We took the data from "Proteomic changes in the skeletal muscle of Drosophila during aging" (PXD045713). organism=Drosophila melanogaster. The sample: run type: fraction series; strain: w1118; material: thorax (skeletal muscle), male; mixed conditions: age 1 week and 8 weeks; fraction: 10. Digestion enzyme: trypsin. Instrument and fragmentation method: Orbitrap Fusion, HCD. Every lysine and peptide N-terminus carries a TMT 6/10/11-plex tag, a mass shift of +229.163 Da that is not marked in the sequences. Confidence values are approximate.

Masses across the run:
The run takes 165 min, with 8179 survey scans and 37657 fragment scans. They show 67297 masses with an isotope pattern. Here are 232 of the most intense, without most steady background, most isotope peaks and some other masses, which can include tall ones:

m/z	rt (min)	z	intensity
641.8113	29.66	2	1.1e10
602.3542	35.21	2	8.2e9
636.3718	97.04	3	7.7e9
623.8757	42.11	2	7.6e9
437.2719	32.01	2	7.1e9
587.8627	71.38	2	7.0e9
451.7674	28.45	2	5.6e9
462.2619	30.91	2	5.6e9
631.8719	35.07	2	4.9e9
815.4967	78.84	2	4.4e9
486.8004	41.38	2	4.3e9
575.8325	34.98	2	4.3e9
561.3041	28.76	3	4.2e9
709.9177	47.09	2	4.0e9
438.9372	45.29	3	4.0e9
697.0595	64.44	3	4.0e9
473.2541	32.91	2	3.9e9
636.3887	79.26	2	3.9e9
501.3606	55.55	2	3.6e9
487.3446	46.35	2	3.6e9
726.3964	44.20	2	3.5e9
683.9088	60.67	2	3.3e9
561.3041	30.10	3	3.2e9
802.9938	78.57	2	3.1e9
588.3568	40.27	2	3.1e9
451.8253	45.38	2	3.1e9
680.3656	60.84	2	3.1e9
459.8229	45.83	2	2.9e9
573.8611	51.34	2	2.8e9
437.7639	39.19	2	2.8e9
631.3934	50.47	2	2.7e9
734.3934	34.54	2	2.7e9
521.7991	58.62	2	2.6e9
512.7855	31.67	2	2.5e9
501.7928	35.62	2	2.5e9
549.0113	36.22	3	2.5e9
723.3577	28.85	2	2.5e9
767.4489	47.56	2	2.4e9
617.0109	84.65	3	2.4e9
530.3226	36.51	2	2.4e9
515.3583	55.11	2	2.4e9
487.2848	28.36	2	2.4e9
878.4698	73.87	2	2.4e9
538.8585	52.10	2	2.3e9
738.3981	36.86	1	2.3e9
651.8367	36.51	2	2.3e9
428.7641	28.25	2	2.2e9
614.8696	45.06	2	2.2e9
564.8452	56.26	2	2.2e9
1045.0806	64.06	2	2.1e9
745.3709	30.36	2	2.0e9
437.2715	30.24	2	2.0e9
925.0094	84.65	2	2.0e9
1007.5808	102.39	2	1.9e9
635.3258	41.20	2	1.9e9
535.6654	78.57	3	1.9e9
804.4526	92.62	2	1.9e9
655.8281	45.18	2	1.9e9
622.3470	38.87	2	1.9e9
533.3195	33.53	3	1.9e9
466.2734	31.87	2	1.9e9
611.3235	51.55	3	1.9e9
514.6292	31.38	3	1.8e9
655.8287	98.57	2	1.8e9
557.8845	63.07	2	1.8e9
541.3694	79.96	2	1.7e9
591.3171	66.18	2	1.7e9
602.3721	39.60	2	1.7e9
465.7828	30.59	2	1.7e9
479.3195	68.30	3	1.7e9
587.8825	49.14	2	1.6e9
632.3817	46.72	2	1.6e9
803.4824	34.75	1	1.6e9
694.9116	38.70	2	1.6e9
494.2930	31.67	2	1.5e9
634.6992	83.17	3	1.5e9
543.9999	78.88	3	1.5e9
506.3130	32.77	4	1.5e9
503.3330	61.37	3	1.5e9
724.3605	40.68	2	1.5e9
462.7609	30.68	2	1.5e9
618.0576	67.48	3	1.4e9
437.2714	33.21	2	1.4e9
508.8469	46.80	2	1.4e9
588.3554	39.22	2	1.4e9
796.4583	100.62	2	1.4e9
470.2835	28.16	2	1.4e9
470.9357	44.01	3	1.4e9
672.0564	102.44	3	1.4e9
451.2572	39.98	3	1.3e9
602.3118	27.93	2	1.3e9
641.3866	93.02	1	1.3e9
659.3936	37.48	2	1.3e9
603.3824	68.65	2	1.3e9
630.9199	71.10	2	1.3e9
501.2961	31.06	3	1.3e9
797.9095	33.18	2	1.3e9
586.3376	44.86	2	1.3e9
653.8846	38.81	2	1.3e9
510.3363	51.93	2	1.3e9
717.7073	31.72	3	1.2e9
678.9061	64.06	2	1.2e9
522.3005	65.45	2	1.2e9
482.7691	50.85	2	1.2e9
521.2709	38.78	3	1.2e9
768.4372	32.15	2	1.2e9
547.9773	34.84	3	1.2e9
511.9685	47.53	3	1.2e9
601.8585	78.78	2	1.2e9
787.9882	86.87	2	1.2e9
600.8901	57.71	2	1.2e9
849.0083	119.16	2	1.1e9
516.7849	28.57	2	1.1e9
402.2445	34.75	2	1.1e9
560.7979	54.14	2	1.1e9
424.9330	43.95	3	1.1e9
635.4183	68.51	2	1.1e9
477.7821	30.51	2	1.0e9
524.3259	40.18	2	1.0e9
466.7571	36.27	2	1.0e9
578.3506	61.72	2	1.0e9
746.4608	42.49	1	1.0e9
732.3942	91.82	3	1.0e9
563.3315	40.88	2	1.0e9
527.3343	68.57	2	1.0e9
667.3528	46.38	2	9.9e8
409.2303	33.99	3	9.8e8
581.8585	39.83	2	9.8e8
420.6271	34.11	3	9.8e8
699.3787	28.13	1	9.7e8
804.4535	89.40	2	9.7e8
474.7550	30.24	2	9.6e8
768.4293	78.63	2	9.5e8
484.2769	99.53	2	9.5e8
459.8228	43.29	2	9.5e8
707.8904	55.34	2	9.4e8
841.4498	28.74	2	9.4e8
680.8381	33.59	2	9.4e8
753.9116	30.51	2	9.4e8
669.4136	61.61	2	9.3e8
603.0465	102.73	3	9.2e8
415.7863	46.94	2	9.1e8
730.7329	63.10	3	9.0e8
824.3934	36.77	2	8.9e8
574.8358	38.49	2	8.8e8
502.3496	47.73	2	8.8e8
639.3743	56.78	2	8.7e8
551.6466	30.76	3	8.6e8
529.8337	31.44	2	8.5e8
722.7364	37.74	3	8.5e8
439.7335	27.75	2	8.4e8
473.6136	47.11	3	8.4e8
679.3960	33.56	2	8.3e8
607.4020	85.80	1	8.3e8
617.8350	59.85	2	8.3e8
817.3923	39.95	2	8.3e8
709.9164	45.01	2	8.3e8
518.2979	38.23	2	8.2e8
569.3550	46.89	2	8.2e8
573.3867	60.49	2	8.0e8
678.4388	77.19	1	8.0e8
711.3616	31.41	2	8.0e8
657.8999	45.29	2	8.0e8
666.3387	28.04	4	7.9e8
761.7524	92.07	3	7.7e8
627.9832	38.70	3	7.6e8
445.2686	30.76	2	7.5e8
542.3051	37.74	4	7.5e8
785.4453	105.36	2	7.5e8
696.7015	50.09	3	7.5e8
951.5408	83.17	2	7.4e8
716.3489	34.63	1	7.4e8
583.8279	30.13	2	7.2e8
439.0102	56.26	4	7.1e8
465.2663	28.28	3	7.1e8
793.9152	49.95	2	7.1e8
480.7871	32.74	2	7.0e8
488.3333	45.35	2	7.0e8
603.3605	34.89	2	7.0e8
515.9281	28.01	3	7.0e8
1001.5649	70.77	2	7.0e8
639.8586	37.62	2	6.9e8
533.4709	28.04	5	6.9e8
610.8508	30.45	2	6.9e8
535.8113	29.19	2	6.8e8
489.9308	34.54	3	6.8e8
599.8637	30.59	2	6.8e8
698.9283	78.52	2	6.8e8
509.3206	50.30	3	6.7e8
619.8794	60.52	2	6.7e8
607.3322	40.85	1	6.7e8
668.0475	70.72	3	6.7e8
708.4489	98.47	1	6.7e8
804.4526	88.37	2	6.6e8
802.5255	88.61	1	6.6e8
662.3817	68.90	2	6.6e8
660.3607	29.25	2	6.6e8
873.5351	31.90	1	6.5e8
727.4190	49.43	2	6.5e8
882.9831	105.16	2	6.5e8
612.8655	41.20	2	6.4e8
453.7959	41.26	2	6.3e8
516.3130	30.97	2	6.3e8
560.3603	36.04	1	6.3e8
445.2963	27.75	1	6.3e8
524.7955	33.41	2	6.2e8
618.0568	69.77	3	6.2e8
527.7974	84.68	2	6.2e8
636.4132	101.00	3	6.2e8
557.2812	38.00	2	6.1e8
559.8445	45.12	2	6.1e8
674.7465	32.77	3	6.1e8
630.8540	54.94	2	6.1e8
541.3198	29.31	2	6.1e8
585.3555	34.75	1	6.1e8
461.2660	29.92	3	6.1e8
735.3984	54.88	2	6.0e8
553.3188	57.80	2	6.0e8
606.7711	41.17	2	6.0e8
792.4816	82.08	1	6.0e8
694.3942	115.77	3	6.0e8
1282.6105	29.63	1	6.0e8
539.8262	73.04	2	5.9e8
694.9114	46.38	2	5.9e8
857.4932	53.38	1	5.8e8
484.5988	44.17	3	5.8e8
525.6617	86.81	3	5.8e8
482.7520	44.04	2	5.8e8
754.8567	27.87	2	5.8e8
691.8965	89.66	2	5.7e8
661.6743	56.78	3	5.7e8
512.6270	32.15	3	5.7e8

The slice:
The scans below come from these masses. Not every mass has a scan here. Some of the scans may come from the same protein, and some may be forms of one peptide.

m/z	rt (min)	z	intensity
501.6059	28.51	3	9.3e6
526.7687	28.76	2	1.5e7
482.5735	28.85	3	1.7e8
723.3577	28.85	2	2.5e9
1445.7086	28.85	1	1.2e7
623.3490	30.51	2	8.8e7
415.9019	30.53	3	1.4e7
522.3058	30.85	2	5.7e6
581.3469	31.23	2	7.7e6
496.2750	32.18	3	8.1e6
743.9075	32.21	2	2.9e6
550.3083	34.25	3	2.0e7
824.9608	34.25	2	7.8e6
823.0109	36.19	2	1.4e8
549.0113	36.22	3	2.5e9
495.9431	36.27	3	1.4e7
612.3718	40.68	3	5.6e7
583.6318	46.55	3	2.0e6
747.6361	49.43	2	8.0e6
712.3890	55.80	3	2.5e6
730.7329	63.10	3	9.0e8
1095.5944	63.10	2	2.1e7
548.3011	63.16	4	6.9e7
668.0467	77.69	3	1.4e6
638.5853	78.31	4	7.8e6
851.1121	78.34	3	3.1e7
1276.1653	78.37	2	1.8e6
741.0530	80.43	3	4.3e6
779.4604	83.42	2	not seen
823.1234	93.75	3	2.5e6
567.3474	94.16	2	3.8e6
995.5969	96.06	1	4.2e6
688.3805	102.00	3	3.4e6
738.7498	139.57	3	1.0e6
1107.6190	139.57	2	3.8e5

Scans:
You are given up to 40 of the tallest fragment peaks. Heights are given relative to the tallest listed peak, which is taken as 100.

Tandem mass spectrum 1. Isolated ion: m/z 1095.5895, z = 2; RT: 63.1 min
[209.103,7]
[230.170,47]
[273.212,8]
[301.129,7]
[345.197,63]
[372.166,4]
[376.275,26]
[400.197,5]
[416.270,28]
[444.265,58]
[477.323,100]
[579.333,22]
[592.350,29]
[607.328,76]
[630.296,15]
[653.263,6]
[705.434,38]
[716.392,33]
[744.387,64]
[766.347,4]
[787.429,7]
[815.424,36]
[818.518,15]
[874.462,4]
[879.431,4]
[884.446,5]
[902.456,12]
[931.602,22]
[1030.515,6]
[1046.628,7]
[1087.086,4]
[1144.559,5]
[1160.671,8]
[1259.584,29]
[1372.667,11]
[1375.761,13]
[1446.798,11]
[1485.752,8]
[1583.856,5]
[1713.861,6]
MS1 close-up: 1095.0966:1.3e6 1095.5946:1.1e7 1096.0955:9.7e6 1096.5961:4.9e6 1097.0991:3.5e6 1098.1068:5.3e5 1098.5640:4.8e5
Peak assignments:
ion	m/z
y1 +K	376.275
y2 +T	477.323
y3 +D	592.350
y4 +L	705.434
y5 +I	818.518
y6 +L	931.602
y7 +D	1046.628
y8 +N	1160.671
y10 +SQ	1375.761
y11 +A	1446.798
y12 +H	1583.856
b1 +D	345.197
b2 +V	444.265
b3 +Y	607.328
b4 +H	744.387
b5 +A	815.424
b6 +S	902.456
b7 +Q	1030.515
b8 +N	1144.559
b9 +D	1259.584
b9(2+)	630.296
b10 +L	1372.667
b11 +I	1485.752
b13 +LD	1713.861
b6-18	884.446
a2	416.270
a3	579.333
a4	716.392
a5	787.429
a6	874.462
precursor-17(2+)	1087.086
int. HA	209.103
int. YH	301.129
int. YHA	372.166
int. VYH	400.197
cleaved tag	230.170
Suggested sequence: DVYHASQNDLILDTK (99%)
Source protein: Stretchin-Mlck, isoform R (Strn-Mlck, A1ZA73)

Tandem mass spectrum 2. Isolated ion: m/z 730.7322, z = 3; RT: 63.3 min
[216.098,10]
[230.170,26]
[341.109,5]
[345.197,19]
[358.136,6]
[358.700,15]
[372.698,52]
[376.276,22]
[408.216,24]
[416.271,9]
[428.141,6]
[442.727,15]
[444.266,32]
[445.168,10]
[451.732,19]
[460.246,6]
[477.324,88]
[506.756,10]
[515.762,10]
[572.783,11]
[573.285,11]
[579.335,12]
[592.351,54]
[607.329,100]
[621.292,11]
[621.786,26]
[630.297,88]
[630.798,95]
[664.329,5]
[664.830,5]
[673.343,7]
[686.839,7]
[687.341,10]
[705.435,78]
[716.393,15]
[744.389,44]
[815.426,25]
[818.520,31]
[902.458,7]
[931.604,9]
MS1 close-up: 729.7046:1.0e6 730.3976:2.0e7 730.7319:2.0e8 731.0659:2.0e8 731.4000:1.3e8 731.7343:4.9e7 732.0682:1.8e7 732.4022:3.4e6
Same neutral mass as scan 1, at another charge and at about the same time. Shared peaks include that scan's b6, b9(2+), y1, y2, y3, y4, y5 and y6.
Peak assignments:
ion	m/z
y1 +K	376.276
y2 +T	477.324
y3 +D	592.351
y4 +L	705.435
y5 +I	818.520
y6 +L	931.604
b1 +D	345.197
b2 +V	444.266
b3 +Y	607.329
b4 +H	744.389
b4(2+)	372.698
b5 +A	815.426
b5(2+)	408.216
b6 +S	902.458
b6(2+)	451.732
b7(2+) +Q	515.762
b8(2+) +N	572.783
b9(2+) +D	630.297
b10(2+) +L	686.839
b6-18(2+)	442.727
b7-18(2+)	506.756
b9-18(2+)	621.292
b9-17(2+)	621.786
a2	416.271
a3	579.335
a4	716.393
int. SQ	216.098
int. QND	358.136
int. SQND	445.168
cleaved tag	230.170
b8(2+) isotope	573.285
b9(2+) isotope	630.798
b10(2+) isotope	687.341
Suggested sequence: DVYHASQNDLILDTK (99%)
Source protein: Stretchin-Mlck, isoform R (Strn-Mlck, A1ZA73)

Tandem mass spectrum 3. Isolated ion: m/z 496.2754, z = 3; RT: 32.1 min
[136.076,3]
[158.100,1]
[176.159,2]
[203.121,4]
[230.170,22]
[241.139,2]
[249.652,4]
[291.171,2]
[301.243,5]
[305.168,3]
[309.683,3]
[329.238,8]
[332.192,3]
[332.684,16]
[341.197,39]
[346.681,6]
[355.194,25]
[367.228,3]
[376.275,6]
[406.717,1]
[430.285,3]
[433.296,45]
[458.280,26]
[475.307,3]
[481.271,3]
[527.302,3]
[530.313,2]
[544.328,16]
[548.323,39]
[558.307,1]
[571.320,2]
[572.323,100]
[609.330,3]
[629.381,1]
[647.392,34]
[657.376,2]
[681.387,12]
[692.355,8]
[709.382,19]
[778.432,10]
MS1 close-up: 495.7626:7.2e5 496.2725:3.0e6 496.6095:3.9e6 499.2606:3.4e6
Peak assignments:
ion	m/z
y1 +K	376.275
y2 +G	433.296
y3 +D	548.323
y4 +V	647.392
y5 +M	778.432
b1 +V	329.238
b2 +E	458.280
b3 +N	572.323
b4 +H	709.382
b4(2+)	355.194
y3-18	530.313
y4-18	629.381
b4-17	692.355
b4-17(2+)	346.681
a1	301.243
a2	430.285
a3	544.328
a4	681.387
cleaved tag	230.170
Suggested sequence: VENHMVDGK (99%)
Source protein: RNA-splicing ligase RtcB homolog (RtcB, Q9VIW7)

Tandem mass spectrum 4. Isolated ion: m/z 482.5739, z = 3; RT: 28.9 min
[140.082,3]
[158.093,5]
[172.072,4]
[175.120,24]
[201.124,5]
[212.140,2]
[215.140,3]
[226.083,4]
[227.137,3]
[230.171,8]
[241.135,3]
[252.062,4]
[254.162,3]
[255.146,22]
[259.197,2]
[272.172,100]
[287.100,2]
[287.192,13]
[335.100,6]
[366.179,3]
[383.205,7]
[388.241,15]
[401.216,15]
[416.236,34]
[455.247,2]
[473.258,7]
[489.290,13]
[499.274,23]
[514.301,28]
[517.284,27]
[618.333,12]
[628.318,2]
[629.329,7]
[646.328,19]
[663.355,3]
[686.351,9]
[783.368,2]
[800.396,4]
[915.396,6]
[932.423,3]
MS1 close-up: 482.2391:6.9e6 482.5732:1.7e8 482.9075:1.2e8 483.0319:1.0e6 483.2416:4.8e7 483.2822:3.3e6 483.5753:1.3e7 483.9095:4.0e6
Peak assignments:
ion	m/z
y1 +R	175.120
y2 +P	272.172
y3 +E	401.216
y4 +I	514.301
y5 +D	629.329
y6 +G	686.351
y7 +N	800.396
b1 +G	287.192
b2 +E	416.236
b3 +T	517.284
b4 +E	646.328
b7 +NGD	932.423
y1-17	158.093
y2-18	254.162
y2-17	255.146
y3-18	383.205
y7-17	783.368
b3-18	499.274
b4-18	628.318
b7-17	915.396
a1	259.197
a2	388.241
a3	489.290
a4	618.333
int. NG	172.072
int. NGD	287.100
cleaved tag	230.171
Suggested sequence: GETENGDIEPR (99%)
Source protein: Stretchin-Mlck, isoform R (Strn-Mlck, A1ZA73)

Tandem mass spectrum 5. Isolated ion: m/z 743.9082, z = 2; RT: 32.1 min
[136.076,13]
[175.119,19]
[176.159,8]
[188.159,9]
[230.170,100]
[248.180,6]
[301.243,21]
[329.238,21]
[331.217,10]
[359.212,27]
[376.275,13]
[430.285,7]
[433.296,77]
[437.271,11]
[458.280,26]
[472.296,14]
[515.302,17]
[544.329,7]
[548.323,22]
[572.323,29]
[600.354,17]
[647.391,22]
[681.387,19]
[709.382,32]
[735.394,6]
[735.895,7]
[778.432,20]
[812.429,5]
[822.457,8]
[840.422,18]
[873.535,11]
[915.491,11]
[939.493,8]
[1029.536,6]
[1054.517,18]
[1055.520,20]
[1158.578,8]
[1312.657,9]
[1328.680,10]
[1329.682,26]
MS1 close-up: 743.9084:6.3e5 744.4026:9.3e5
The same neutral mass as scan 3, at another charge and at about the same time. Shared peaks include scan 3's b2, b3, b4, y1, y2, y3, y4 and y5.
Peak assignments:
ion	m/z
y1 +K	376.275
y2 +G	433.296
y3 +D	548.323
y4 +V	647.391
y5 +M	778.432
y6 +H	915.491
y7 +N	1029.536
y8 +E	1158.578
b1 +V	329.238
b2 +E	458.280
b3 +N	572.323
b4 +H	709.382
b5 +M	840.422
b6 +V	939.493
b7 +D	1054.517
a1	301.243
a2	430.285
a3	544.329
a4	681.387
a5	812.429
precursor-17(2+)	735.394
cleaved tag	230.170
precursor-17(2+) isotope	735.895
b7 isotope	1055.520
Suggested sequence: VENHMVDGK (99%)
Source protein: RNA-splicing ligase RtcB homolog (RtcB, Q9VIW7)

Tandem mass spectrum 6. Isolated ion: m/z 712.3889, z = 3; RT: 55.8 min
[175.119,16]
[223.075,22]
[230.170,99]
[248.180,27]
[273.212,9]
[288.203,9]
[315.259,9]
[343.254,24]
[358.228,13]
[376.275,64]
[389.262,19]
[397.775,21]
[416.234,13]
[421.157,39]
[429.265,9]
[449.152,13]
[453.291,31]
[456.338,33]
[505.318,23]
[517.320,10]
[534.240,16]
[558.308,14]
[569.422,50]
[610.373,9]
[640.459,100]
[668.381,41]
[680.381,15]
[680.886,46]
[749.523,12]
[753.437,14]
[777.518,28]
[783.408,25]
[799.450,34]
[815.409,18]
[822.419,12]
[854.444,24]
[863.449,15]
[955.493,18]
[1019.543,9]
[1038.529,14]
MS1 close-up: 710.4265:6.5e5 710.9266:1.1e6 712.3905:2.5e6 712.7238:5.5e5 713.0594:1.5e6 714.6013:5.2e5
Peak assignments:
ion	m/z
y1 +K	376.275
y2 +E	505.318
y3 +Y	668.381
y4 +D	783.408
y5 +A	854.444
y6 +T	955.493
b1 +L	343.254
b2 +L	456.338
b3 +L	569.422
b4 +A	640.459
b5 +H	777.518
b5(2+)	389.262
b6(2+) +Q	453.291
b7(2+) +Q	517.320
y7-64	1038.529
a1	315.259
a5	749.523
cleaved tag	230.170
Suggested sequence: LLLAHQQM(+15.99)TADYEK (99%)
Source protein: Kinesin heavy chain (Khc, P17210)

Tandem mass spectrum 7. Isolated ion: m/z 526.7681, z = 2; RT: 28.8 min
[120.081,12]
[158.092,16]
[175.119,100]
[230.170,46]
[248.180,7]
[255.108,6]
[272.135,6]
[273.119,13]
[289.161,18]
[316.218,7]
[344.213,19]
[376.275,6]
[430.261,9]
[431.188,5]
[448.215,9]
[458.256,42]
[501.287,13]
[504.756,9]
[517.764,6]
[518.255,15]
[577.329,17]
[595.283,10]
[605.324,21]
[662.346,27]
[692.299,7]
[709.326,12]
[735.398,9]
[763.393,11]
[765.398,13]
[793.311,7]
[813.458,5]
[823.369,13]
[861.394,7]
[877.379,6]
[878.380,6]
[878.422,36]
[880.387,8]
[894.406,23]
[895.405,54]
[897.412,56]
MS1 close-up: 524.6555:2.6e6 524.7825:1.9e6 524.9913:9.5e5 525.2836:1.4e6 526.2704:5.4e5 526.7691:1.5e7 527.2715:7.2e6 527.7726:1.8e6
Peak assignments:
ion	m/z
y1 +R	175.119
y4 +GTD	448.215
y5 +F	595.283
y6 +N	709.326
b1 +N	344.213
b2 +N	458.256
b3 +F	605.324
b4 +G	662.346
b5 +T	763.393
b6 +D	878.422
y1-17	158.092
y2-18	272.135
y2-17	273.119
y4-17	431.188
y6-17	692.299
b6-17	861.394
a1	316.218
a2	430.261
a3	577.329
a5	735.398
precursor-18(2+)	517.764
precursor-17(2+)	518.255
immonium F	120.081
cleaved tag	230.170
Suggested sequence: NNFGTDR (99%)
Source protein: Stretchin-Mlck, isoform R (Strn-Mlck, A1ZA73)

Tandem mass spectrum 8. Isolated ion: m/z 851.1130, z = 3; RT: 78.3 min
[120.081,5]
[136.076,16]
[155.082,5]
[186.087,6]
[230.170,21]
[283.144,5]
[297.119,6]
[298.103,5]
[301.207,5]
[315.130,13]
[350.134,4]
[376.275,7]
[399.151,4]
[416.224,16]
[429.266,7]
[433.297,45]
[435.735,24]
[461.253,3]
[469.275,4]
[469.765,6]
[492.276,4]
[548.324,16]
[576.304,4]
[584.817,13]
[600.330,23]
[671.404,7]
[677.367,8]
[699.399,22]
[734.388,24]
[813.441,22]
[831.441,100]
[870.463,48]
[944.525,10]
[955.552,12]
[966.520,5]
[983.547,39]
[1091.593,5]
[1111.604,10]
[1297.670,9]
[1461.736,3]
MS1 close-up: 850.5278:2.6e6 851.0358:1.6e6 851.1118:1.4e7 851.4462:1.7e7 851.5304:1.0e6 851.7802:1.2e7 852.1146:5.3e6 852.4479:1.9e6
Peak assignments:
ion	m/z
y1 +K	376.275
y2 +G	433.297
y3 +D	548.324
y4 +E	677.367
y5 +G	734.388
y6 +P	831.441
y6(2+)	416.224
y7 +L	944.525
y8 +F	1091.593
b1 +A	301.207
b2 +Q	429.266
b4 +GN	600.330
b5 +V	699.399
b6 +N	813.441
b7 +G	870.463
b8 +I	983.547
b9 +Q	1111.604
b11 +GE	1297.670
b8-17	966.520
a5	671.404
a8	955.552
int. PG	155.082
int. QG	186.087
int. QGE-18	297.119
int. QGE	315.130
int. GEY	350.134
int. PGED	399.151
immonium F	120.081
immonium Y	136.076
cleaved tag	230.170
Suggested sequence: AQGNVNGIQGEYFLPGEDGK (99%)
Source protein: Cuticular protein 60D, isoform A (Cpr60D, Q8MLN7)

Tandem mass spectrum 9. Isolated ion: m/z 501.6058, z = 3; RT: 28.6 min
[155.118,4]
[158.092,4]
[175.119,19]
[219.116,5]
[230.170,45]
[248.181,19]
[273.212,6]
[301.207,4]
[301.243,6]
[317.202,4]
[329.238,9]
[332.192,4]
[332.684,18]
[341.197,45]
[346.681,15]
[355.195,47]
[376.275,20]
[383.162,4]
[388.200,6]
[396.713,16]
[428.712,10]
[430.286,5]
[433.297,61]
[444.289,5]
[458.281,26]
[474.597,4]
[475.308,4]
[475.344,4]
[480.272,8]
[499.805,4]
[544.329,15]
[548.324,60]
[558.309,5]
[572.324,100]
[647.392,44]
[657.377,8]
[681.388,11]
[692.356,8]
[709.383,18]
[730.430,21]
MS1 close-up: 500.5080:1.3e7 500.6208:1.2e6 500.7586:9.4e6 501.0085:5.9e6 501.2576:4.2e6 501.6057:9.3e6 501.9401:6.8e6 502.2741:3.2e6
Compared with scan 3, this peptide measures about 15.99 Da heavier. Recurring here: scan 3's b2, b3, b4, b4(2+), y1, y2, y3 and y4.
Peak assignments:
ion	m/z
y1 +K	376.275
y2 +G	433.297
y3 +D	548.324
y4 +V	647.392
b1 +V	329.238
b2 +E	458.281
b3 +N	572.324
b4 +H	709.383
b4(2+)	355.195
b5(2+) +M(+15.99)	428.712
y5-64	730.430
b4-17	692.356
b4-17(2+)	346.681
a1	301.243
a2	430.286
a3	544.329
a4	681.388
precursor-64(3+)	480.272
cleaved tag	230.170
Suggested sequence: VENHM(+15.99)VDGK (99%)
Source protein: RNA-splicing ligase RtcB homolog (RtcB, Q9VIW7)

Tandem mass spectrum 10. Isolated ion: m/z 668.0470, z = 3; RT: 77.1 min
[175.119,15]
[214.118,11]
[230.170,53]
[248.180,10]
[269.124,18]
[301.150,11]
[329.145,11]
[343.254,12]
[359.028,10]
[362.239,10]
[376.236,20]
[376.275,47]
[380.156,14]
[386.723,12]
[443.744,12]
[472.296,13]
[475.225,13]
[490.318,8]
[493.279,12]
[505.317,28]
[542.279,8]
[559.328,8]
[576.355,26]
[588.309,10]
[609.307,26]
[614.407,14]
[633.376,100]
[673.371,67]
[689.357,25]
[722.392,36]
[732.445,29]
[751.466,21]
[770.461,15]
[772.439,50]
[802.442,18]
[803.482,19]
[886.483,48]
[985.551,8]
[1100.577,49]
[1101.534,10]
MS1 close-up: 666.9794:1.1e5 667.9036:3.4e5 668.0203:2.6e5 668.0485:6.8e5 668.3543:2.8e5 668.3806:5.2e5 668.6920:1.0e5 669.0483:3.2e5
Peak assignments:
ion	m/z
y1 +K	376.275
y2 +E	505.317
y3 +A	576.355
y4 +G	633.376
y5 +V	732.445
y6 +A	803.482
b1 +I	343.254
b2 +E	472.296
b3 +S	559.328
b4 +N	673.371
b5 +V	772.439
b6 +N	886.483
b7 +V	985.551
b8 +D	1100.577
int. NV	214.118
int. SNV	301.150
int. NVD	329.145
cleaved tag	230.170
Suggested sequence: IESNVNVDVAVGAEK (99%)
Source protein: Stretchin-Mlck, isoform R (Strn-Mlck, A1ZA73)

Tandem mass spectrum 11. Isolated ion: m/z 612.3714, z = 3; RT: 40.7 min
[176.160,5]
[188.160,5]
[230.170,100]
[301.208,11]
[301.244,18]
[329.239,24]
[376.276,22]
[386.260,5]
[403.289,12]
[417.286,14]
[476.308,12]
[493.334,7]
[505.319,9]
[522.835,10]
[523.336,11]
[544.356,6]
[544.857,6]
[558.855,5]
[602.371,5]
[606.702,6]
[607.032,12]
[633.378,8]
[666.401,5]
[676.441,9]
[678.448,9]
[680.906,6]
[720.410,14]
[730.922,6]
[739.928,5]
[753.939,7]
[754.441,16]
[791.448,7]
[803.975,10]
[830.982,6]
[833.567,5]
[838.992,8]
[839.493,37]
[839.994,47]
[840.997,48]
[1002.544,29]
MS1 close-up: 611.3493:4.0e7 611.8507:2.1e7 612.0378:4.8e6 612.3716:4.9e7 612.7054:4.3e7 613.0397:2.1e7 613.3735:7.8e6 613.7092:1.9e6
Peak assignments:
ion	m/z
y1 +K	376.276
y2 +E	505.319
y3 +Q	633.378
y4 +S	720.410
y5 +A	791.448
y7 +PN	1002.544
y9(2+) +FK	753.939
b1 +V	329.239
b2 +F	476.308
b3 +K	833.567
b3(2+)	417.286
b5(2+) +PN	522.835
a1	301.244
precursor-17(3+)	606.702
cleaved tag	230.170
b5(2+) isotope	523.336
precursor-17(3+) isotope	607.032
Suggested sequence: VFKPNASQEK (99%)
Source protein: Kinesin heavy chain (Khc, P17210)

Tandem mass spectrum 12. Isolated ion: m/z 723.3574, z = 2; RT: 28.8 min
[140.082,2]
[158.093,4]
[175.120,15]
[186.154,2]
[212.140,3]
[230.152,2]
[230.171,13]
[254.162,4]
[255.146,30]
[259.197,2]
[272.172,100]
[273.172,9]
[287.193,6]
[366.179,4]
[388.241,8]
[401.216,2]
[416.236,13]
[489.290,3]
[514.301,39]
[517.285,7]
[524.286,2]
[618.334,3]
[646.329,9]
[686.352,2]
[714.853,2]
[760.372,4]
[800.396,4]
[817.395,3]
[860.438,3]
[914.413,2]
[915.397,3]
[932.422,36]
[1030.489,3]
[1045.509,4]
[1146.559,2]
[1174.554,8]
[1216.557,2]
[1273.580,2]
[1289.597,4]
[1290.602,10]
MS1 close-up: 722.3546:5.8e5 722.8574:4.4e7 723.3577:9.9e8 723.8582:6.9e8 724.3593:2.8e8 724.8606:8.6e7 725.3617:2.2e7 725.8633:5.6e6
Same neutral mass as scan 4, at another charge and at about the same time. Recurring here: that scan's b4, b7, y1, y2, y3, y4, y6 and y7.
Peak assignments:
ion	m/z
y1 +R	175.120
y2 +P	272.172
y3 +E	401.216
y4 +I	514.301
y6 +GD	686.352
y7 +N	800.396
y9 +TE	1030.489
b1 +G	287.193
b2 +E	416.236
b3 +T	517.285
b4 +E	646.329
b5 +N	760.372
b6 +G	817.395
b7 +D	932.422
b8 +I	1045.509
b9 +E	1174.554
y1-17	158.093
y2-18	254.162
y2-17	255.146
b7-18	914.413
b7-17	915.397
a1	259.197
a2	388.241
a3	489.290
a4	618.334
a9	1146.559
precursor-17(2+)	714.853
cleaved tag	230.171
Suggested sequence: GETENGDIEPR (99%)
Source protein: Stretchin-Mlck, isoform R (Strn-Mlck, A1ZA73)

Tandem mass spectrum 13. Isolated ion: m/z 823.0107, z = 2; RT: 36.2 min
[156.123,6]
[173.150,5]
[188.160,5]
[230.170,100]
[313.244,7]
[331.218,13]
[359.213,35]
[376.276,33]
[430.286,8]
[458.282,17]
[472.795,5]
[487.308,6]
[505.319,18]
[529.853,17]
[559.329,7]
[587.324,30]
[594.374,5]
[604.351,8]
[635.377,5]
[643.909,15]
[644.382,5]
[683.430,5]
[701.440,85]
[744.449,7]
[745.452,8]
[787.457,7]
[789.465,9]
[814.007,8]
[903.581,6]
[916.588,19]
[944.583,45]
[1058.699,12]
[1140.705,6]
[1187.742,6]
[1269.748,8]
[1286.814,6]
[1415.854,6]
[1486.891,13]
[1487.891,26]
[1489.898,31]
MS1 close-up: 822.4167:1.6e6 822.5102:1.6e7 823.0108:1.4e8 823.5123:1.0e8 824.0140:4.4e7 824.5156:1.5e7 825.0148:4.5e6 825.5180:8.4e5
Peak assignments:
ion	m/z
y1 +K	376.276
y2 +E	505.319
y4 +PV	701.440
y5 +K	1058.699
y5(2+)	529.853
y6 +E	1187.742
y6(2+)	594.374
y7 +V	1286.814
y7(2+)	643.909
b1 +E	359.213
b2 +V	458.282
b3 +E	587.324
b4 +K	944.583
b4(2+)	472.795
b6 +PV	1140.705
b7 +E	1269.748
b7(2+)	635.377
y2-18	487.308
y4-18	683.430
a1	331.218
a2	430.286
a3	559.329
a4	916.588
precursor-18(2+)	814.007
cleaved tag	230.170
Suggested sequence: EVEKPVEK (99%)
Source protein: Stretchin-Mlck, isoform R (Strn-Mlck, A1ZA73)

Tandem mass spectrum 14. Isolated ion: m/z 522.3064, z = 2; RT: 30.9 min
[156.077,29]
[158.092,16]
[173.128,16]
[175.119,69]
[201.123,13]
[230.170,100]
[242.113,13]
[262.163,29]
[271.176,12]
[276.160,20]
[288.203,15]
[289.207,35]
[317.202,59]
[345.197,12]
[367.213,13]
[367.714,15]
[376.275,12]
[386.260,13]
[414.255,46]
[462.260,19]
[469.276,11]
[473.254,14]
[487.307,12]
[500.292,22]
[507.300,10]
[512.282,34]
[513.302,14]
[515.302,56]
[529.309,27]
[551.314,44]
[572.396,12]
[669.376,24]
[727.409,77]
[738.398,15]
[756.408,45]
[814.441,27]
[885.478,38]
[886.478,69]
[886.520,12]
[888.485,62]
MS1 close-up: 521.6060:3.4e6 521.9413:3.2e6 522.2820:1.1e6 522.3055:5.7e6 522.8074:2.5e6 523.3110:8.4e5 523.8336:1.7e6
Peak assignments:
ion	m/z
y1 +R	175.119
y2 +L	288.203
y5 +PGS	529.309
y7 +PT	727.409
b1 +S	317.202
b2 +P	414.255
b3 +T	515.302
b5 +PG	669.376
b6 +S	756.408
y1-17	158.092
y2-17	271.176
y5-17	512.282
b6-18	738.398
a1	289.207
a2	386.260
a3	487.307
precursor-18(2+)	513.302
int. SL-28	173.128
int. SL	201.123
int. PGS	242.113
cleaved tag	230.170
Suggested sequence: SPTPGSLR (99%)
Source protein: Stretchin-Mlck, isoform R (Strn-Mlck, A1ZA73)

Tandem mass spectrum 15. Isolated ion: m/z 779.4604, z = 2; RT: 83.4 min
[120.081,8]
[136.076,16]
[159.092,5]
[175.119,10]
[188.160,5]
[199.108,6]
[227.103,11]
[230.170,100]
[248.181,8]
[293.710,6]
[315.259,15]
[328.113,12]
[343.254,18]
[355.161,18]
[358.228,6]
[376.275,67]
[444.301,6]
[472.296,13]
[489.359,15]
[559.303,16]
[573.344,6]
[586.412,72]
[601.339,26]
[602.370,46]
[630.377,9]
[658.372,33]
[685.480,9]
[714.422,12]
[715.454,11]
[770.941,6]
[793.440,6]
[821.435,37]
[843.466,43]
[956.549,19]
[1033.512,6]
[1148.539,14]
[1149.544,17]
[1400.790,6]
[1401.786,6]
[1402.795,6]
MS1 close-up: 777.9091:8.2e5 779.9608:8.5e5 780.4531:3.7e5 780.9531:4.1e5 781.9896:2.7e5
Peak assignments:
ion	m/z
y1 +K	376.275
y3 +PE	602.370
y4 +L	715.454
y4(2+)	358.228
b1 +I	343.254
b2 +E	472.296
b3 +E	601.339
b4 +I	714.422
b5 +E	843.466
b6 +L	956.549
a1	315.259
a2	444.301
a3	573.344
precursor-17(2+)	770.941
cleaved tag	230.170
Suggested sequence: IEEIELPEK (90%)
Source protein: Probable histone-arginine methyltransferase CARMER (Art4, Q9VH48)

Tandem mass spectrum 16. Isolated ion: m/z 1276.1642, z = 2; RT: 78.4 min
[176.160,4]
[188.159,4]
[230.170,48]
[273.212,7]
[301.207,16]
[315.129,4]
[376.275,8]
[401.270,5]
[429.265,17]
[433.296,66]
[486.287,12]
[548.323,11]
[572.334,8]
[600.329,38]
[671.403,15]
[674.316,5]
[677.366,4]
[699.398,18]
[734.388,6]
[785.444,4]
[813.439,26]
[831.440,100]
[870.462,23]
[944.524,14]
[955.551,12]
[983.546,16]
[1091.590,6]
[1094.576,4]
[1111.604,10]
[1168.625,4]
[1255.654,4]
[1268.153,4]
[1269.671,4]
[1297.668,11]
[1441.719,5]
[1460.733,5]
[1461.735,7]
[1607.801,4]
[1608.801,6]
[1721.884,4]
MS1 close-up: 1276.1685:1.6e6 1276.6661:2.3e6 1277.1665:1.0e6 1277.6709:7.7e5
The same neutral mass as scan 8, in a different charge state and at about the same time. The peaks in common include scan 8's y1, y2, y3, y4, y5, y6, y7 and y8.
Peak assignments:
ion	m/z
y1 +K	376.275
y2 +G	433.296
y3 +D	548.323
y4 +E	677.366
y5 +G	734.388
y6 +P	831.440
y7 +L	944.524
y8 +F	1091.590
b1 +A	301.207
b2 +Q	429.265
b3 +G	486.287
b4 +N	600.329
b5 +V	699.398
b6 +N	813.439
b7 +G	870.462
b8 +I	983.546
b9 +Q	1111.604
b10 +G	1168.625
b11 +E	1297.668
b12 +Y	1460.733
b13 +F	1607.801
b9-17	1094.576
a1	273.212
a2	401.270
a4	572.334
a5	671.403
a6	785.444
a8	955.551
a11	1269.671
int. QGE	315.129
cleaved tag	230.170
b12 isotope	1461.735
b13 isotope	1608.801
Suggested sequence: AQGNVNGIQGEYFLPGEDGK (99%)
Source protein: Cuticular protein 60D, isoform A (Cpr60D, Q8MLN7)

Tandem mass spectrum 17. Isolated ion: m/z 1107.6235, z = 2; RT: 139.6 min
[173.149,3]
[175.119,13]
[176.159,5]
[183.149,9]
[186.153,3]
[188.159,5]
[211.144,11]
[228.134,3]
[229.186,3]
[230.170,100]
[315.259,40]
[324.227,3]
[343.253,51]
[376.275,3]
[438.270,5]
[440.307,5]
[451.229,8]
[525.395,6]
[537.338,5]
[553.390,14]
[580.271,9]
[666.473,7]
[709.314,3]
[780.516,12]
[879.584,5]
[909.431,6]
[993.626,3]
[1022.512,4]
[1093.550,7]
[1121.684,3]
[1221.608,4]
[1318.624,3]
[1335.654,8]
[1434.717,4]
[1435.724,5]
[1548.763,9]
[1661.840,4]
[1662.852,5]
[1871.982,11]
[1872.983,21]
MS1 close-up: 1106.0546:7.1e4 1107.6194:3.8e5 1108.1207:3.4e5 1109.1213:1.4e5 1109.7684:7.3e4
Peak assignments:
ion	m/z
y1 +R	175.119
y3 +FE	451.229
y4 +E	580.271
y5 +E	709.314
y7 +SL	909.431
y8 +L	1022.512
y9 +A	1093.550
y10 +Q	1221.608
y11 +N	1335.654
y12 +V	1434.717
y13 +N	1548.763
y14 +L	1661.840
y16 +PL	1871.982
b1 +L	343.253
b2 +P	440.307
b3 +L	553.390
b4 +L	666.473
b5 +N	780.516
b6 +V	879.584
b7 +N	993.626
b8 +Q	1121.684
y11-17	1318.624
a1	315.259
a3	525.395
int. PL-28	183.149
int. PL	211.144
int. LN	228.134
int. PLL	324.227
int. PLLN	438.270
int. PLLNV	537.338
cleaved tag	230.170
y12 isotope	1435.724
y14 isotope	1662.852
y16 isotope	1872.983
Suggested sequence: LPLLNVNQALSLEEFER (99%)
Source protein: Eukaryotic translation initiation factor 4E transporter (4E-T, Q8IH18)

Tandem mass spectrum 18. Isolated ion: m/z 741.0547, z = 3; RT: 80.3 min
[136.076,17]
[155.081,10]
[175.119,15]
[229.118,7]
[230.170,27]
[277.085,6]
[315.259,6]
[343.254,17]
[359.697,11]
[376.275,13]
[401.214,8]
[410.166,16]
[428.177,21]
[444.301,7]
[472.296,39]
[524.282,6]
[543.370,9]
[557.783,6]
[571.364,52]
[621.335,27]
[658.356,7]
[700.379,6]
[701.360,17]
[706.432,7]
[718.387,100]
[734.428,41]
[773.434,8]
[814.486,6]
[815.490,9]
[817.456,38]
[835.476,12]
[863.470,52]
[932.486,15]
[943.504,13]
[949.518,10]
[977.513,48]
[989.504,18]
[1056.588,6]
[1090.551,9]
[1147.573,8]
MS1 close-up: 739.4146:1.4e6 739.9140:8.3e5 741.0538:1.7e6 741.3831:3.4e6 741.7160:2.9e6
Peak assignments:
ion	m/z
y1 +R	175.119
y4 +TFT	524.282
y5 +P	621.335
y6 +P	718.387
y6(2+)	359.697
y7 +V	817.456
y8 +D	932.486
y9 +G	989.504
y10 +T	1090.551
y11 +G	1147.573
b1 +L	343.254
b2 +E	472.296
b3 +V	571.364
b4 +Y	734.428
b5 +E	863.470
b6 +N	977.513
y6-18	700.379
y6-17	701.360
a1	315.259
a2	444.301
a3	543.370
a4	706.432
a5	835.476
a6	949.518
int. PG	155.081
int. EV	229.118
int. PGTGD	428.177
immonium Y	136.076
cleaved tag	230.170
Suggested sequence: LEVYENPGTGDVPPTFTR (90%)
Source protein: Stretchin-Mlck, isoform R (Strn-Mlck, A1ZA73)

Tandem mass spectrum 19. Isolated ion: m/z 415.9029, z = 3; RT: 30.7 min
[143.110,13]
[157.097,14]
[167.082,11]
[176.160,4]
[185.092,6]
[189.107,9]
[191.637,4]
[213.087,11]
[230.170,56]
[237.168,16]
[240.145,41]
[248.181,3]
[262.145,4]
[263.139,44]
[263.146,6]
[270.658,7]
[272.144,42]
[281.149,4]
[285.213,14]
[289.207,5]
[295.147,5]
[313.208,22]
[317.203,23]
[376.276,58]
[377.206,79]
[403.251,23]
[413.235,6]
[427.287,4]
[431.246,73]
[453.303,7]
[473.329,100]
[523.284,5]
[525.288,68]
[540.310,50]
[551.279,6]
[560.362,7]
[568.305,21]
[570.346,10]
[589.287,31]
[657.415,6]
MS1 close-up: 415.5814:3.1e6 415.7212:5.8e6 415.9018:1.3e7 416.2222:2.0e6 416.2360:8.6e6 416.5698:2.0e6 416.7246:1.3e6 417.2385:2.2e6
Peak assignments:
ion	m/z
y1 +K	376.276
y2 +P	473.329
y2(2+)	237.168
y3 +S	560.362
y4 +P	657.415
b1 +M(+15.99)	377.206
b3 +PD	589.287
b3-64	525.288
cleaved tag	230.170
Suggested sequence: M(+15.99)PDPSPK (99%)
Source protein: Stretchin-Mlck, isoform R (Strn-Mlck, A1ZA73)

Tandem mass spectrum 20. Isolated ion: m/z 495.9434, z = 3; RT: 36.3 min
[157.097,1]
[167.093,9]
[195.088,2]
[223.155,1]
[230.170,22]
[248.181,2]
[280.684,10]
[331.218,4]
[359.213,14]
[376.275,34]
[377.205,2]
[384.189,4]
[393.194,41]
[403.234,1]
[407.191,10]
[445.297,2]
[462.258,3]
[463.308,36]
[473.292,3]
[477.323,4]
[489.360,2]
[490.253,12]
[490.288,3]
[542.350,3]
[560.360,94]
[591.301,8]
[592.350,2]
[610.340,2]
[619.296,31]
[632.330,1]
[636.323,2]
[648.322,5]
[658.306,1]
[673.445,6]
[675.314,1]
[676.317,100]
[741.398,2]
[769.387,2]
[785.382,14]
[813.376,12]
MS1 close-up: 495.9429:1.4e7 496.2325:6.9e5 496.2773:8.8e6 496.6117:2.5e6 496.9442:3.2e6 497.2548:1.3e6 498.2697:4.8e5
Peak assignments:
ion	m/z
y1 +K	376.275
y2 +S	463.308
y3 +P	560.360
y3(2+)	280.684
y4 +L	673.445
b1 +E	359.213
b2 +M	490.253
b3 +E	619.296
b4 +G	676.317
b5 +H	813.376
b5(2+)	407.191
y2-18	445.297
y2-18(2+)	223.155
y3-18	542.350
b4-18	658.306
a1	331.218
a2	462.258
a3	591.301
a4	648.322
a5	785.382
int. GH-28	167.093
int. GH	195.088
cleaved tag	230.170
Suggested sequence: EMEGHLPSK (99%)
Source protein: Chaoptin (chp, P12024)

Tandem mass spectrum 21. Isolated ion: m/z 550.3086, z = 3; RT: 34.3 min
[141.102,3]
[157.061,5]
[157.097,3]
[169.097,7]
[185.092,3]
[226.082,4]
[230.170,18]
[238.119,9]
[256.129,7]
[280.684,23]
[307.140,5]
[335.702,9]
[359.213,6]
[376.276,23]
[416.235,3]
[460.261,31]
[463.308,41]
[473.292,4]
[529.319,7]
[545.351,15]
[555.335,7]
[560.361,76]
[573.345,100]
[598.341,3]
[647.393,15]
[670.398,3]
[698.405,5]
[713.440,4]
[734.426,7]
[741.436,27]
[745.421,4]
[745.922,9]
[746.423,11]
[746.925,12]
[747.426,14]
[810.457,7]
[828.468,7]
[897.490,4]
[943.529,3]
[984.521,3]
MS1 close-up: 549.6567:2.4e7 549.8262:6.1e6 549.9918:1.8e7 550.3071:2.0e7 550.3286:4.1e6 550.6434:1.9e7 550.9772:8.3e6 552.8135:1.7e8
Peak assignments:
ion	m/z
y1 +K	376.276
y2 +S	463.308
y3 +P	560.361
y3(2+)	280.684
y4 +S	647.393
y5 +S	734.426
b1 +E	359.213
b2 +T	460.261
b3 +I	573.345
b4 +P	670.398
b5 +A	741.436
b6 +S	828.468
b3-18	555.335
b6-18	810.457
b7-18	897.490
b8-18	984.521
a3	545.351
a5	713.440
int. PA-28	141.102
int. SP-28	157.097
int. PA	169.097
int. SP	185.092
int. PAS-18	238.119
int. PAS	256.129
cleaved tag	230.170
Suggested sequence: ETIPASSSSPSK (99%)
Source protein: Phosphatidylserine synthase (Pss, Q9VPD3)

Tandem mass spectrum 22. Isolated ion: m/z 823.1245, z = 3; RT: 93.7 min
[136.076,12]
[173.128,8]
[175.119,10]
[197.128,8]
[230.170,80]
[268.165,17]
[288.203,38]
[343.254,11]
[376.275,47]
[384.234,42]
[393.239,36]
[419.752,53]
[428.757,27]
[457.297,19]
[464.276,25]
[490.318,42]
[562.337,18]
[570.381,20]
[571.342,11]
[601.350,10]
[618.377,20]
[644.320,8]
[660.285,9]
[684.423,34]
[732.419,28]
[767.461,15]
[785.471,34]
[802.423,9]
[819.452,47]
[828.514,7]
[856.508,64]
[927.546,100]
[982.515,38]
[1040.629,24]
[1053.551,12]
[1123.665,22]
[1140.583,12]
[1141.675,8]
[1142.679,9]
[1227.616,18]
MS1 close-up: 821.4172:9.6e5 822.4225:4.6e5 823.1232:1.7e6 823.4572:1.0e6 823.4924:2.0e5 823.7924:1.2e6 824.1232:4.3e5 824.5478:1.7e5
Peak assignments:
ion	m/z
y1 +K	376.275
y2 +N	490.318
y3 +Q	618.377
y4 +N	732.419
y5 +S	819.452
y6 +Y	982.515
y7 +A	1053.551
y8 +S	1140.583
y9 +S	1227.616
b1 +I	343.254
b2 +N	457.297
b3 +L	570.381
b4 +N	684.423
b5 +T	785.471
b6 +A	856.508
b7 +A	927.546
b8 +L	1040.629
b9 +T	1141.675
y3-17	601.350
y5-17	802.423
b5-18	767.461
b9-18	1123.665
a6	828.514
immonium Y	136.076
cleaved tag	230.170
b9 isotope	1142.679
Suggested sequence: INLNTAALTVSSAYSNQNK (99%)
Source protein: Eukaryotic translation initiation factor 4E transporter (4E-T, Q8IH18)

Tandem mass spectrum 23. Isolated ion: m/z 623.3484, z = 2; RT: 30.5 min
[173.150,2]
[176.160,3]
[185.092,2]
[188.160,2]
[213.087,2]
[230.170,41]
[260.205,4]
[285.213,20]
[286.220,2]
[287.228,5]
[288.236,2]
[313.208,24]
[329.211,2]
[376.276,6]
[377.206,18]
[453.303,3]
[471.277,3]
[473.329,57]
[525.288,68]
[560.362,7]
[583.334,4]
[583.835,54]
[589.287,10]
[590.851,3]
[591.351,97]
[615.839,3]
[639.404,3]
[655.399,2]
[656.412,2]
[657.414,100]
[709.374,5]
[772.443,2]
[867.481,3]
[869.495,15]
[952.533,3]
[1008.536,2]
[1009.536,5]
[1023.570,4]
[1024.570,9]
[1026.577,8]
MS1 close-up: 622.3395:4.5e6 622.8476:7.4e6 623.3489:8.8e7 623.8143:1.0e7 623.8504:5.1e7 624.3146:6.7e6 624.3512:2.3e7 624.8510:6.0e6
The same neutral mass as scan 19, at another charge and at about the same time. Shared peaks include scan 19's b1, b3, y1, y2, y3 and y4.
Peak assignments:
ion	m/z
y1 +K	376.276
y2 +P	473.329
y3 +S	560.362
y4 +P	657.414
y4(2+)	329.211
y5 +D	772.443
y6 +P	869.495
b1 +M(+15.99)	377.206
b3 +PD	589.287
y4-18	639.404
b3-64	525.288
b5-64	709.374
precursor-64(2+)	591.351
cleaved tag	230.170
Suggested sequence: M(+15.99)PDPSPK (99%)
Source protein: Stretchin-Mlck, isoform R (Strn-Mlck, A1ZA73)

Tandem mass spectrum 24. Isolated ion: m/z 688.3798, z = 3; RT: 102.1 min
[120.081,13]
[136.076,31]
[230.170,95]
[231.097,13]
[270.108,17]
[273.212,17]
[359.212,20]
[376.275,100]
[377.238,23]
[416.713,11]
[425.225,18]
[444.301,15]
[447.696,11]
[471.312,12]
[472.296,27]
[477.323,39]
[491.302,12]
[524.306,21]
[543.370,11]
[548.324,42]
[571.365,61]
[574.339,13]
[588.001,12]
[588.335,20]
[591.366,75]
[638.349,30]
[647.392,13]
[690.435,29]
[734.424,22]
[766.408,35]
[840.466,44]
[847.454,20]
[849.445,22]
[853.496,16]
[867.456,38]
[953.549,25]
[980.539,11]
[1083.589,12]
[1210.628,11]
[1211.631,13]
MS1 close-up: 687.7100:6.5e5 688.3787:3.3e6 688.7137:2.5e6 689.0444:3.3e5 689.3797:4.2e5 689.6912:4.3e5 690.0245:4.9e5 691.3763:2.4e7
Peak assignments:
ion	m/z
y1 +K	376.275
y2 +T	477.323
y3 +N	591.366
y4 +V	690.435
y5 +Y	853.496
y7 +TE	1083.589
b1 +F	377.238
b2 +F	524.306
b3 +N	638.349
b4 +Q	766.408
b5 +T	867.456
b6 +I	980.539
b8 +TE	1210.628
y3-17	574.339
b5-18	849.445
int. TE	231.097
immonium F	120.081
immonium Y	136.076
cleaved tag	230.170
b8 isotope	1211.631
Suggested sequence: FFNQTITEYVNTK (99%)
Source protein: AT25231p (Strip, Q8IRD5)

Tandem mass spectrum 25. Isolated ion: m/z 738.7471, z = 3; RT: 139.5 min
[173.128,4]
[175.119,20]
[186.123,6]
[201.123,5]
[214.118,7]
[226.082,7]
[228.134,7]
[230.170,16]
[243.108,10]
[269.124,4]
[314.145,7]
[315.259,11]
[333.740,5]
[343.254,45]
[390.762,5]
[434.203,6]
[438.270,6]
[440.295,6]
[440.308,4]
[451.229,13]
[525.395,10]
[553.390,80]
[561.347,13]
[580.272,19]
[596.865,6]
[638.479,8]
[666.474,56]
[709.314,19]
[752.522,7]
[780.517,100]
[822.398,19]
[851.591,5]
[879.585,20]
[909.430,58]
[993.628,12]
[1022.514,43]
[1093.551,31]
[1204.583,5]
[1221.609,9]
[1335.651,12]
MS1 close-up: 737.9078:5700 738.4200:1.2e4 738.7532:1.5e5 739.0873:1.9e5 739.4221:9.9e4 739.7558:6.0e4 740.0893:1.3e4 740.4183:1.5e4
Same neutral mass as scan 17, in a different charge state and at about the same time. The peaks in common include scan 17's y3, y4, y5, y7, y8, y9, y10 and y11.
Peak assignments:
ion	m/z
y1 +R	175.119
y3 +FE	451.229
y4 +E	580.272
y5 +E	709.314
y6 +L	822.398
y7 +S	909.430
y8 +L	1022.514
y9 +A	1093.551
y10 +Q	1221.609
y11 +N	1335.651
b1 +L	343.254
b2 +P	440.308
b3 +L	553.390
b4 +L	666.474
b5 +N	780.517
b6 +V	879.585
b7 +N	993.628
y3-17	434.203
y10-17	1204.583
a1	315.259
a3	525.395
a4	638.479
a5	752.522
a6	851.591
int. LS-28	173.128
int. NV-28	186.123
int. LS	201.123
int. NV	214.118
int. LN	228.134
int. NQ	243.108
int. NQA	314.145
int. PLLN	438.270
cleaved tag	230.170
Suggested sequence: LPLLNVNQALSLEEFER (99%)
Source protein: Eukaryotic translation initiation factor 4E transporter (4E-T, Q8IH18)

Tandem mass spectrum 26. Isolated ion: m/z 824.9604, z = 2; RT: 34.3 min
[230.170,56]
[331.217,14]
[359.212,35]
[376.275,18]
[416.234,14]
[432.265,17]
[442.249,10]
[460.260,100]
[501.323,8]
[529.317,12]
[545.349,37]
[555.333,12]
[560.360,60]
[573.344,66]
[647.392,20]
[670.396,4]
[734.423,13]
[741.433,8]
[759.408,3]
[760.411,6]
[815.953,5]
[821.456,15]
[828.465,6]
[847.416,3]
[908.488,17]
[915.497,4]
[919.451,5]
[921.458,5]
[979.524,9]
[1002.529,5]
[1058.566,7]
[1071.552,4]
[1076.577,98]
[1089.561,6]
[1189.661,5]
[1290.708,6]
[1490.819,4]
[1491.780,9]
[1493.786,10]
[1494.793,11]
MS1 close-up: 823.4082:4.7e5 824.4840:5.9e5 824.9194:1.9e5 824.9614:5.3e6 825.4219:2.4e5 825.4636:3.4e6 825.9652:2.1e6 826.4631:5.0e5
The same neutral mass as scan 21, in a different charge state and at about the same time. Recurring here: that scan's b3, b4, b5, b6, y1, y3, y4 and y5.
Peak assignments:
ion	m/z
y1 +K	376.275
y3 +PS	560.360
y4 +S	647.392
y5 +S	734.423
y6 +S	821.456
y7 +S	908.488
y8 +A	979.524
y9 +P	1076.577
y10 +I	1189.661
y11 +T	1290.708
b1 +E	359.212
b2 +T	460.260
b3 +I	573.344
b4 +P	670.396
b5 +A	741.433
b6 +S	828.465
b7 +S	915.497
b8 +S	1002.529
b9 +S	1089.561
y9-18	1058.566
b2-18	442.249
b3-18	555.333
b9-18	1071.552
a1	331.217
a2	432.265
a3	545.349
precursor-18(2+)	815.953
cleaved tag	230.170
Suggested sequence: ETIPASSSSPSK (99%)
Source protein: Phosphatidylserine synthase (Pss, Q9VPD3)

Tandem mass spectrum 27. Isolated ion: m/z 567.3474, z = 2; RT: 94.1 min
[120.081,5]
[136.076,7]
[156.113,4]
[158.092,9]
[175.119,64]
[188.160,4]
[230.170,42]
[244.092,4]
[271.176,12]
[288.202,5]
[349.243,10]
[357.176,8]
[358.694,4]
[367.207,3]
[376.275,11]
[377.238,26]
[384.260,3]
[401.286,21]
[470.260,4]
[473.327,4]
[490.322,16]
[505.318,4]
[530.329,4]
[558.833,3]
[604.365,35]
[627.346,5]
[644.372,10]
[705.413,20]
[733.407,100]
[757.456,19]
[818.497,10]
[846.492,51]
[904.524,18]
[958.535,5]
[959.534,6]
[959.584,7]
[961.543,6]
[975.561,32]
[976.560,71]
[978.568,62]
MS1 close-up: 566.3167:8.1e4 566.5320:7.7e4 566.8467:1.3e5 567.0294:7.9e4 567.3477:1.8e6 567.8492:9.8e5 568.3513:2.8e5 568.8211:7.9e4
Peak assignments:
ion	m/z
y1 +R	175.119
y2 +I	288.202
y3 +L	401.286
y4 +E	530.329
y5 +N	644.372
y6 +L	757.456
b1 +F	377.238
b2 +L	490.322
b3 +N	604.365
b4 +E	733.407
b5 +L	846.492
b6 +I	959.584
y1-17	158.092
y2-17	271.176
y3-17	384.260
y5-17	627.346
a1	349.243
a4	705.413
a5	818.497
precursor-17(2+)	558.833
int. NE	244.092
int. LNE	357.176
int. LNEL	470.260
immonium F	120.081
cleaved tag	230.170
Suggested sequence: FLNELIR (95%)
Source protein: Golgi-localized, gamma-adaptin ear containing, ARF binding protein (Gga, Q9W329)

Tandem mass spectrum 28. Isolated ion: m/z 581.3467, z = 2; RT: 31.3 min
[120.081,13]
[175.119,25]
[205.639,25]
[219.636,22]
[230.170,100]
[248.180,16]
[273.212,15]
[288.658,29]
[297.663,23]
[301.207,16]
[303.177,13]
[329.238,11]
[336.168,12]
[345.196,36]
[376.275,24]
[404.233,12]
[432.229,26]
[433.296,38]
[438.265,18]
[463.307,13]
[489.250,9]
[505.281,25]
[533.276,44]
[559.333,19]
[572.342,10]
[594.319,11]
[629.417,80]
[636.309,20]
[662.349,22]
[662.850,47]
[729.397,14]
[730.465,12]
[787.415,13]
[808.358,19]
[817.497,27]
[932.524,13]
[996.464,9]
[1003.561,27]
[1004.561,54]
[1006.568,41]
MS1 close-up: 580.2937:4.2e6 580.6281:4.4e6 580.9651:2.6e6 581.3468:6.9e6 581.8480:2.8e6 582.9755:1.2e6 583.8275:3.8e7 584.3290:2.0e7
Peak assignments:
ion	m/z
y1 +K	376.275
y2 +G	433.296
y4 +PV	629.417
y5 +T	730.465
y6 +S	817.497
b1 +D	345.196
b2 +S	432.229
b3 +T	533.276
b5 +PV	729.397
a2	404.233
a3	505.281
precursor-18(2+)	572.342
cleaved tag	230.170
Suggested sequence: DSTPVGK (99%)
Source protein: Tyrosyl-DNA phosphodiesterase 1 (Tdp1, Q9VQM4)

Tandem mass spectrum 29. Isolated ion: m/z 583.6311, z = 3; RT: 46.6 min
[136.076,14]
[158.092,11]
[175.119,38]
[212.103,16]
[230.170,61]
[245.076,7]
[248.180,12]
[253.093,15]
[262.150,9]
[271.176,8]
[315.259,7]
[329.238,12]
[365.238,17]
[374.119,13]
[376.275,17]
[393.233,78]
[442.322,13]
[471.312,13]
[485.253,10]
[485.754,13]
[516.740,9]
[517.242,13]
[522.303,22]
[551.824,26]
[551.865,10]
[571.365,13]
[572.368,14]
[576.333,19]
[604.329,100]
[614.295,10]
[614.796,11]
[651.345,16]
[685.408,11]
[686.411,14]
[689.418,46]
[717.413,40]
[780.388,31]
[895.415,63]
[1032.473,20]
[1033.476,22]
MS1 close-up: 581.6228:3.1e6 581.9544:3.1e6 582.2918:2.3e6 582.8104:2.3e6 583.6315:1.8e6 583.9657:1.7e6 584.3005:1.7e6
Peak assignments:
ion	m/z
y1 +R	175.119
y4 +YAL	522.303
y5 +E	651.345
y6 +E	780.388
y7 +D	895.415
y8 +H	1032.473
y8(2+)	516.740
b1 +Y	393.233
b3 +PN	604.329
b4 +I	717.413
b6(2+) +HD	485.253
b8(2+) +EE	614.295
y1-17	158.092
y2-17	271.176
a1	365.238
a3	576.333
a4	689.418
int. PN	212.103
int. DE	245.076
int. HD	253.093
int. DEE	374.119
immonium Y	136.076
cleaved tag	230.170
b8(2+) isotope	614.796
y8 isotope	1033.476
Suggested sequence: YPNIHDEEYALR (99%)
Source protein: asparaginase (CG-6428, Q9W4N6)

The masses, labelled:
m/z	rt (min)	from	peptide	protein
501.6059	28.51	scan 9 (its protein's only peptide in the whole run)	VENHM(+15.99)VDGK	RtcB (rests on one peptide)
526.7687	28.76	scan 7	NNFGTDR	Strn-Mlck
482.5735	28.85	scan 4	GETENGDIEPR	Strn-Mlck
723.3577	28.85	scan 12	GETENGDIEPR	Strn-Mlck
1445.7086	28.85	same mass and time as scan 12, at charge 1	GETENGDIEPR	Strn-Mlck
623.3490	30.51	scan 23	M(+15.99)PDPSPK	Strn-Mlck
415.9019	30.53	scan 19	M(+15.99)PDPSPK	Strn-Mlck
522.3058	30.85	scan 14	SPTPGSLR	Strn-Mlck
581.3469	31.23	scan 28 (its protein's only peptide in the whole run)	DSTPVGK	Tdp1 (rests on one peptide)
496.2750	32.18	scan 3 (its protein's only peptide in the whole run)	VENHMVDGK	RtcB (rests on one peptide)
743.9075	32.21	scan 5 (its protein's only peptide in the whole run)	VENHMVDGK	RtcB (rests on one peptide)
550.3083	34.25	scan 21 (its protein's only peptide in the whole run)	ETIPASSSSPSK	Pss (rests on one peptide)
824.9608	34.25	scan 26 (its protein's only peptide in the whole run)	ETIPASSSSPSK	Pss (rests on one peptide)
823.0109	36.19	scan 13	EVEKPVEK	Strn-Mlck
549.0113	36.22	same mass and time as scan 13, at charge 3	EVEKPVEK	Strn-Mlck
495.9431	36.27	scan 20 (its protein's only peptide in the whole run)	EMEGHLPSK	chp (rests on one peptide)
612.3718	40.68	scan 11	VFKPNASQEK	Khc
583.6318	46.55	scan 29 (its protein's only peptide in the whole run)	YPNIHDEEYALR	asparaginase (Q9W4N6) (rests on one peptide)
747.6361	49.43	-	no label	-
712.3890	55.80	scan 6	LLLAHQQM(+15.99)TADYEK	Khc
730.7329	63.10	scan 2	DVYHASQNDLILDTK	Strn-Mlck
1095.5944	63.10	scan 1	DVYHASQNDLILDTK	Strn-Mlck
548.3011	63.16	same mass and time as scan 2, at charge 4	DVYHASQNDLILDTK	Strn-Mlck
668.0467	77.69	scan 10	IESNVNVDVAVGAEK	Strn-Mlck
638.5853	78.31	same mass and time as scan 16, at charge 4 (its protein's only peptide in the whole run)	AQGNVNGIQGEYFLPGEDGK	Cpr60D (rests on one peptide)
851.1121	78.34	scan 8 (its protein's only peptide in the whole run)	AQGNVNGIQGEYFLPGEDGK	Cpr60D (rests on one peptide)
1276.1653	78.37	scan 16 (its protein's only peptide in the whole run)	AQGNVNGIQGEYFLPGEDGK	Cpr60D (rests on one peptide)
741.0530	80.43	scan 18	LEVYENPGTGDVPPTFTR	Strn-Mlck
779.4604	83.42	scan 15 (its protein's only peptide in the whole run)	IEEIELPEK	Art4 (rests on one peptide)
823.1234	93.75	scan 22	INLNTAALTVSSAYSNQNK	4E-T
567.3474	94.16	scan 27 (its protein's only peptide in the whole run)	FLNELIR	Gga (rests on one peptide)
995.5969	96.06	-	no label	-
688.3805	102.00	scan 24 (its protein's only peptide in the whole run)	FFNQTITEYVNTK	Strip (rests on one peptide)
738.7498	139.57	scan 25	LPLLNVNQALSLEEFER	4E-T
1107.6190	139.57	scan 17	LPLLNVNQALSLEEFER	4E-T

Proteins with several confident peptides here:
- Scans 1, 2, 4, 7, 10, 12, 13, 14, 18, 19 and 23: 8 peptides of Stretchin-Mlck, isoform R (Strn-Mlck, A1ZA73). These scans cover residues 2-12, 38-45, 823-837, 960-966, 1184-1191, 1332-1349, 1801-1815 and 1897-1903 of its 1918 residues.
- Scans 6 and 11: 2 peptides of Kinesin heavy chain (Khc, P17210). These scans cover residues 58-67 and 761-774 of its 975 residues.
- Scans 17, 22 and 25: 2 peptides of Eukaryotic translation initiation factor 4E transporter (4E-T, Q8IH18). These scans cover residues 44-62 and 983-999 of its 1010 residues.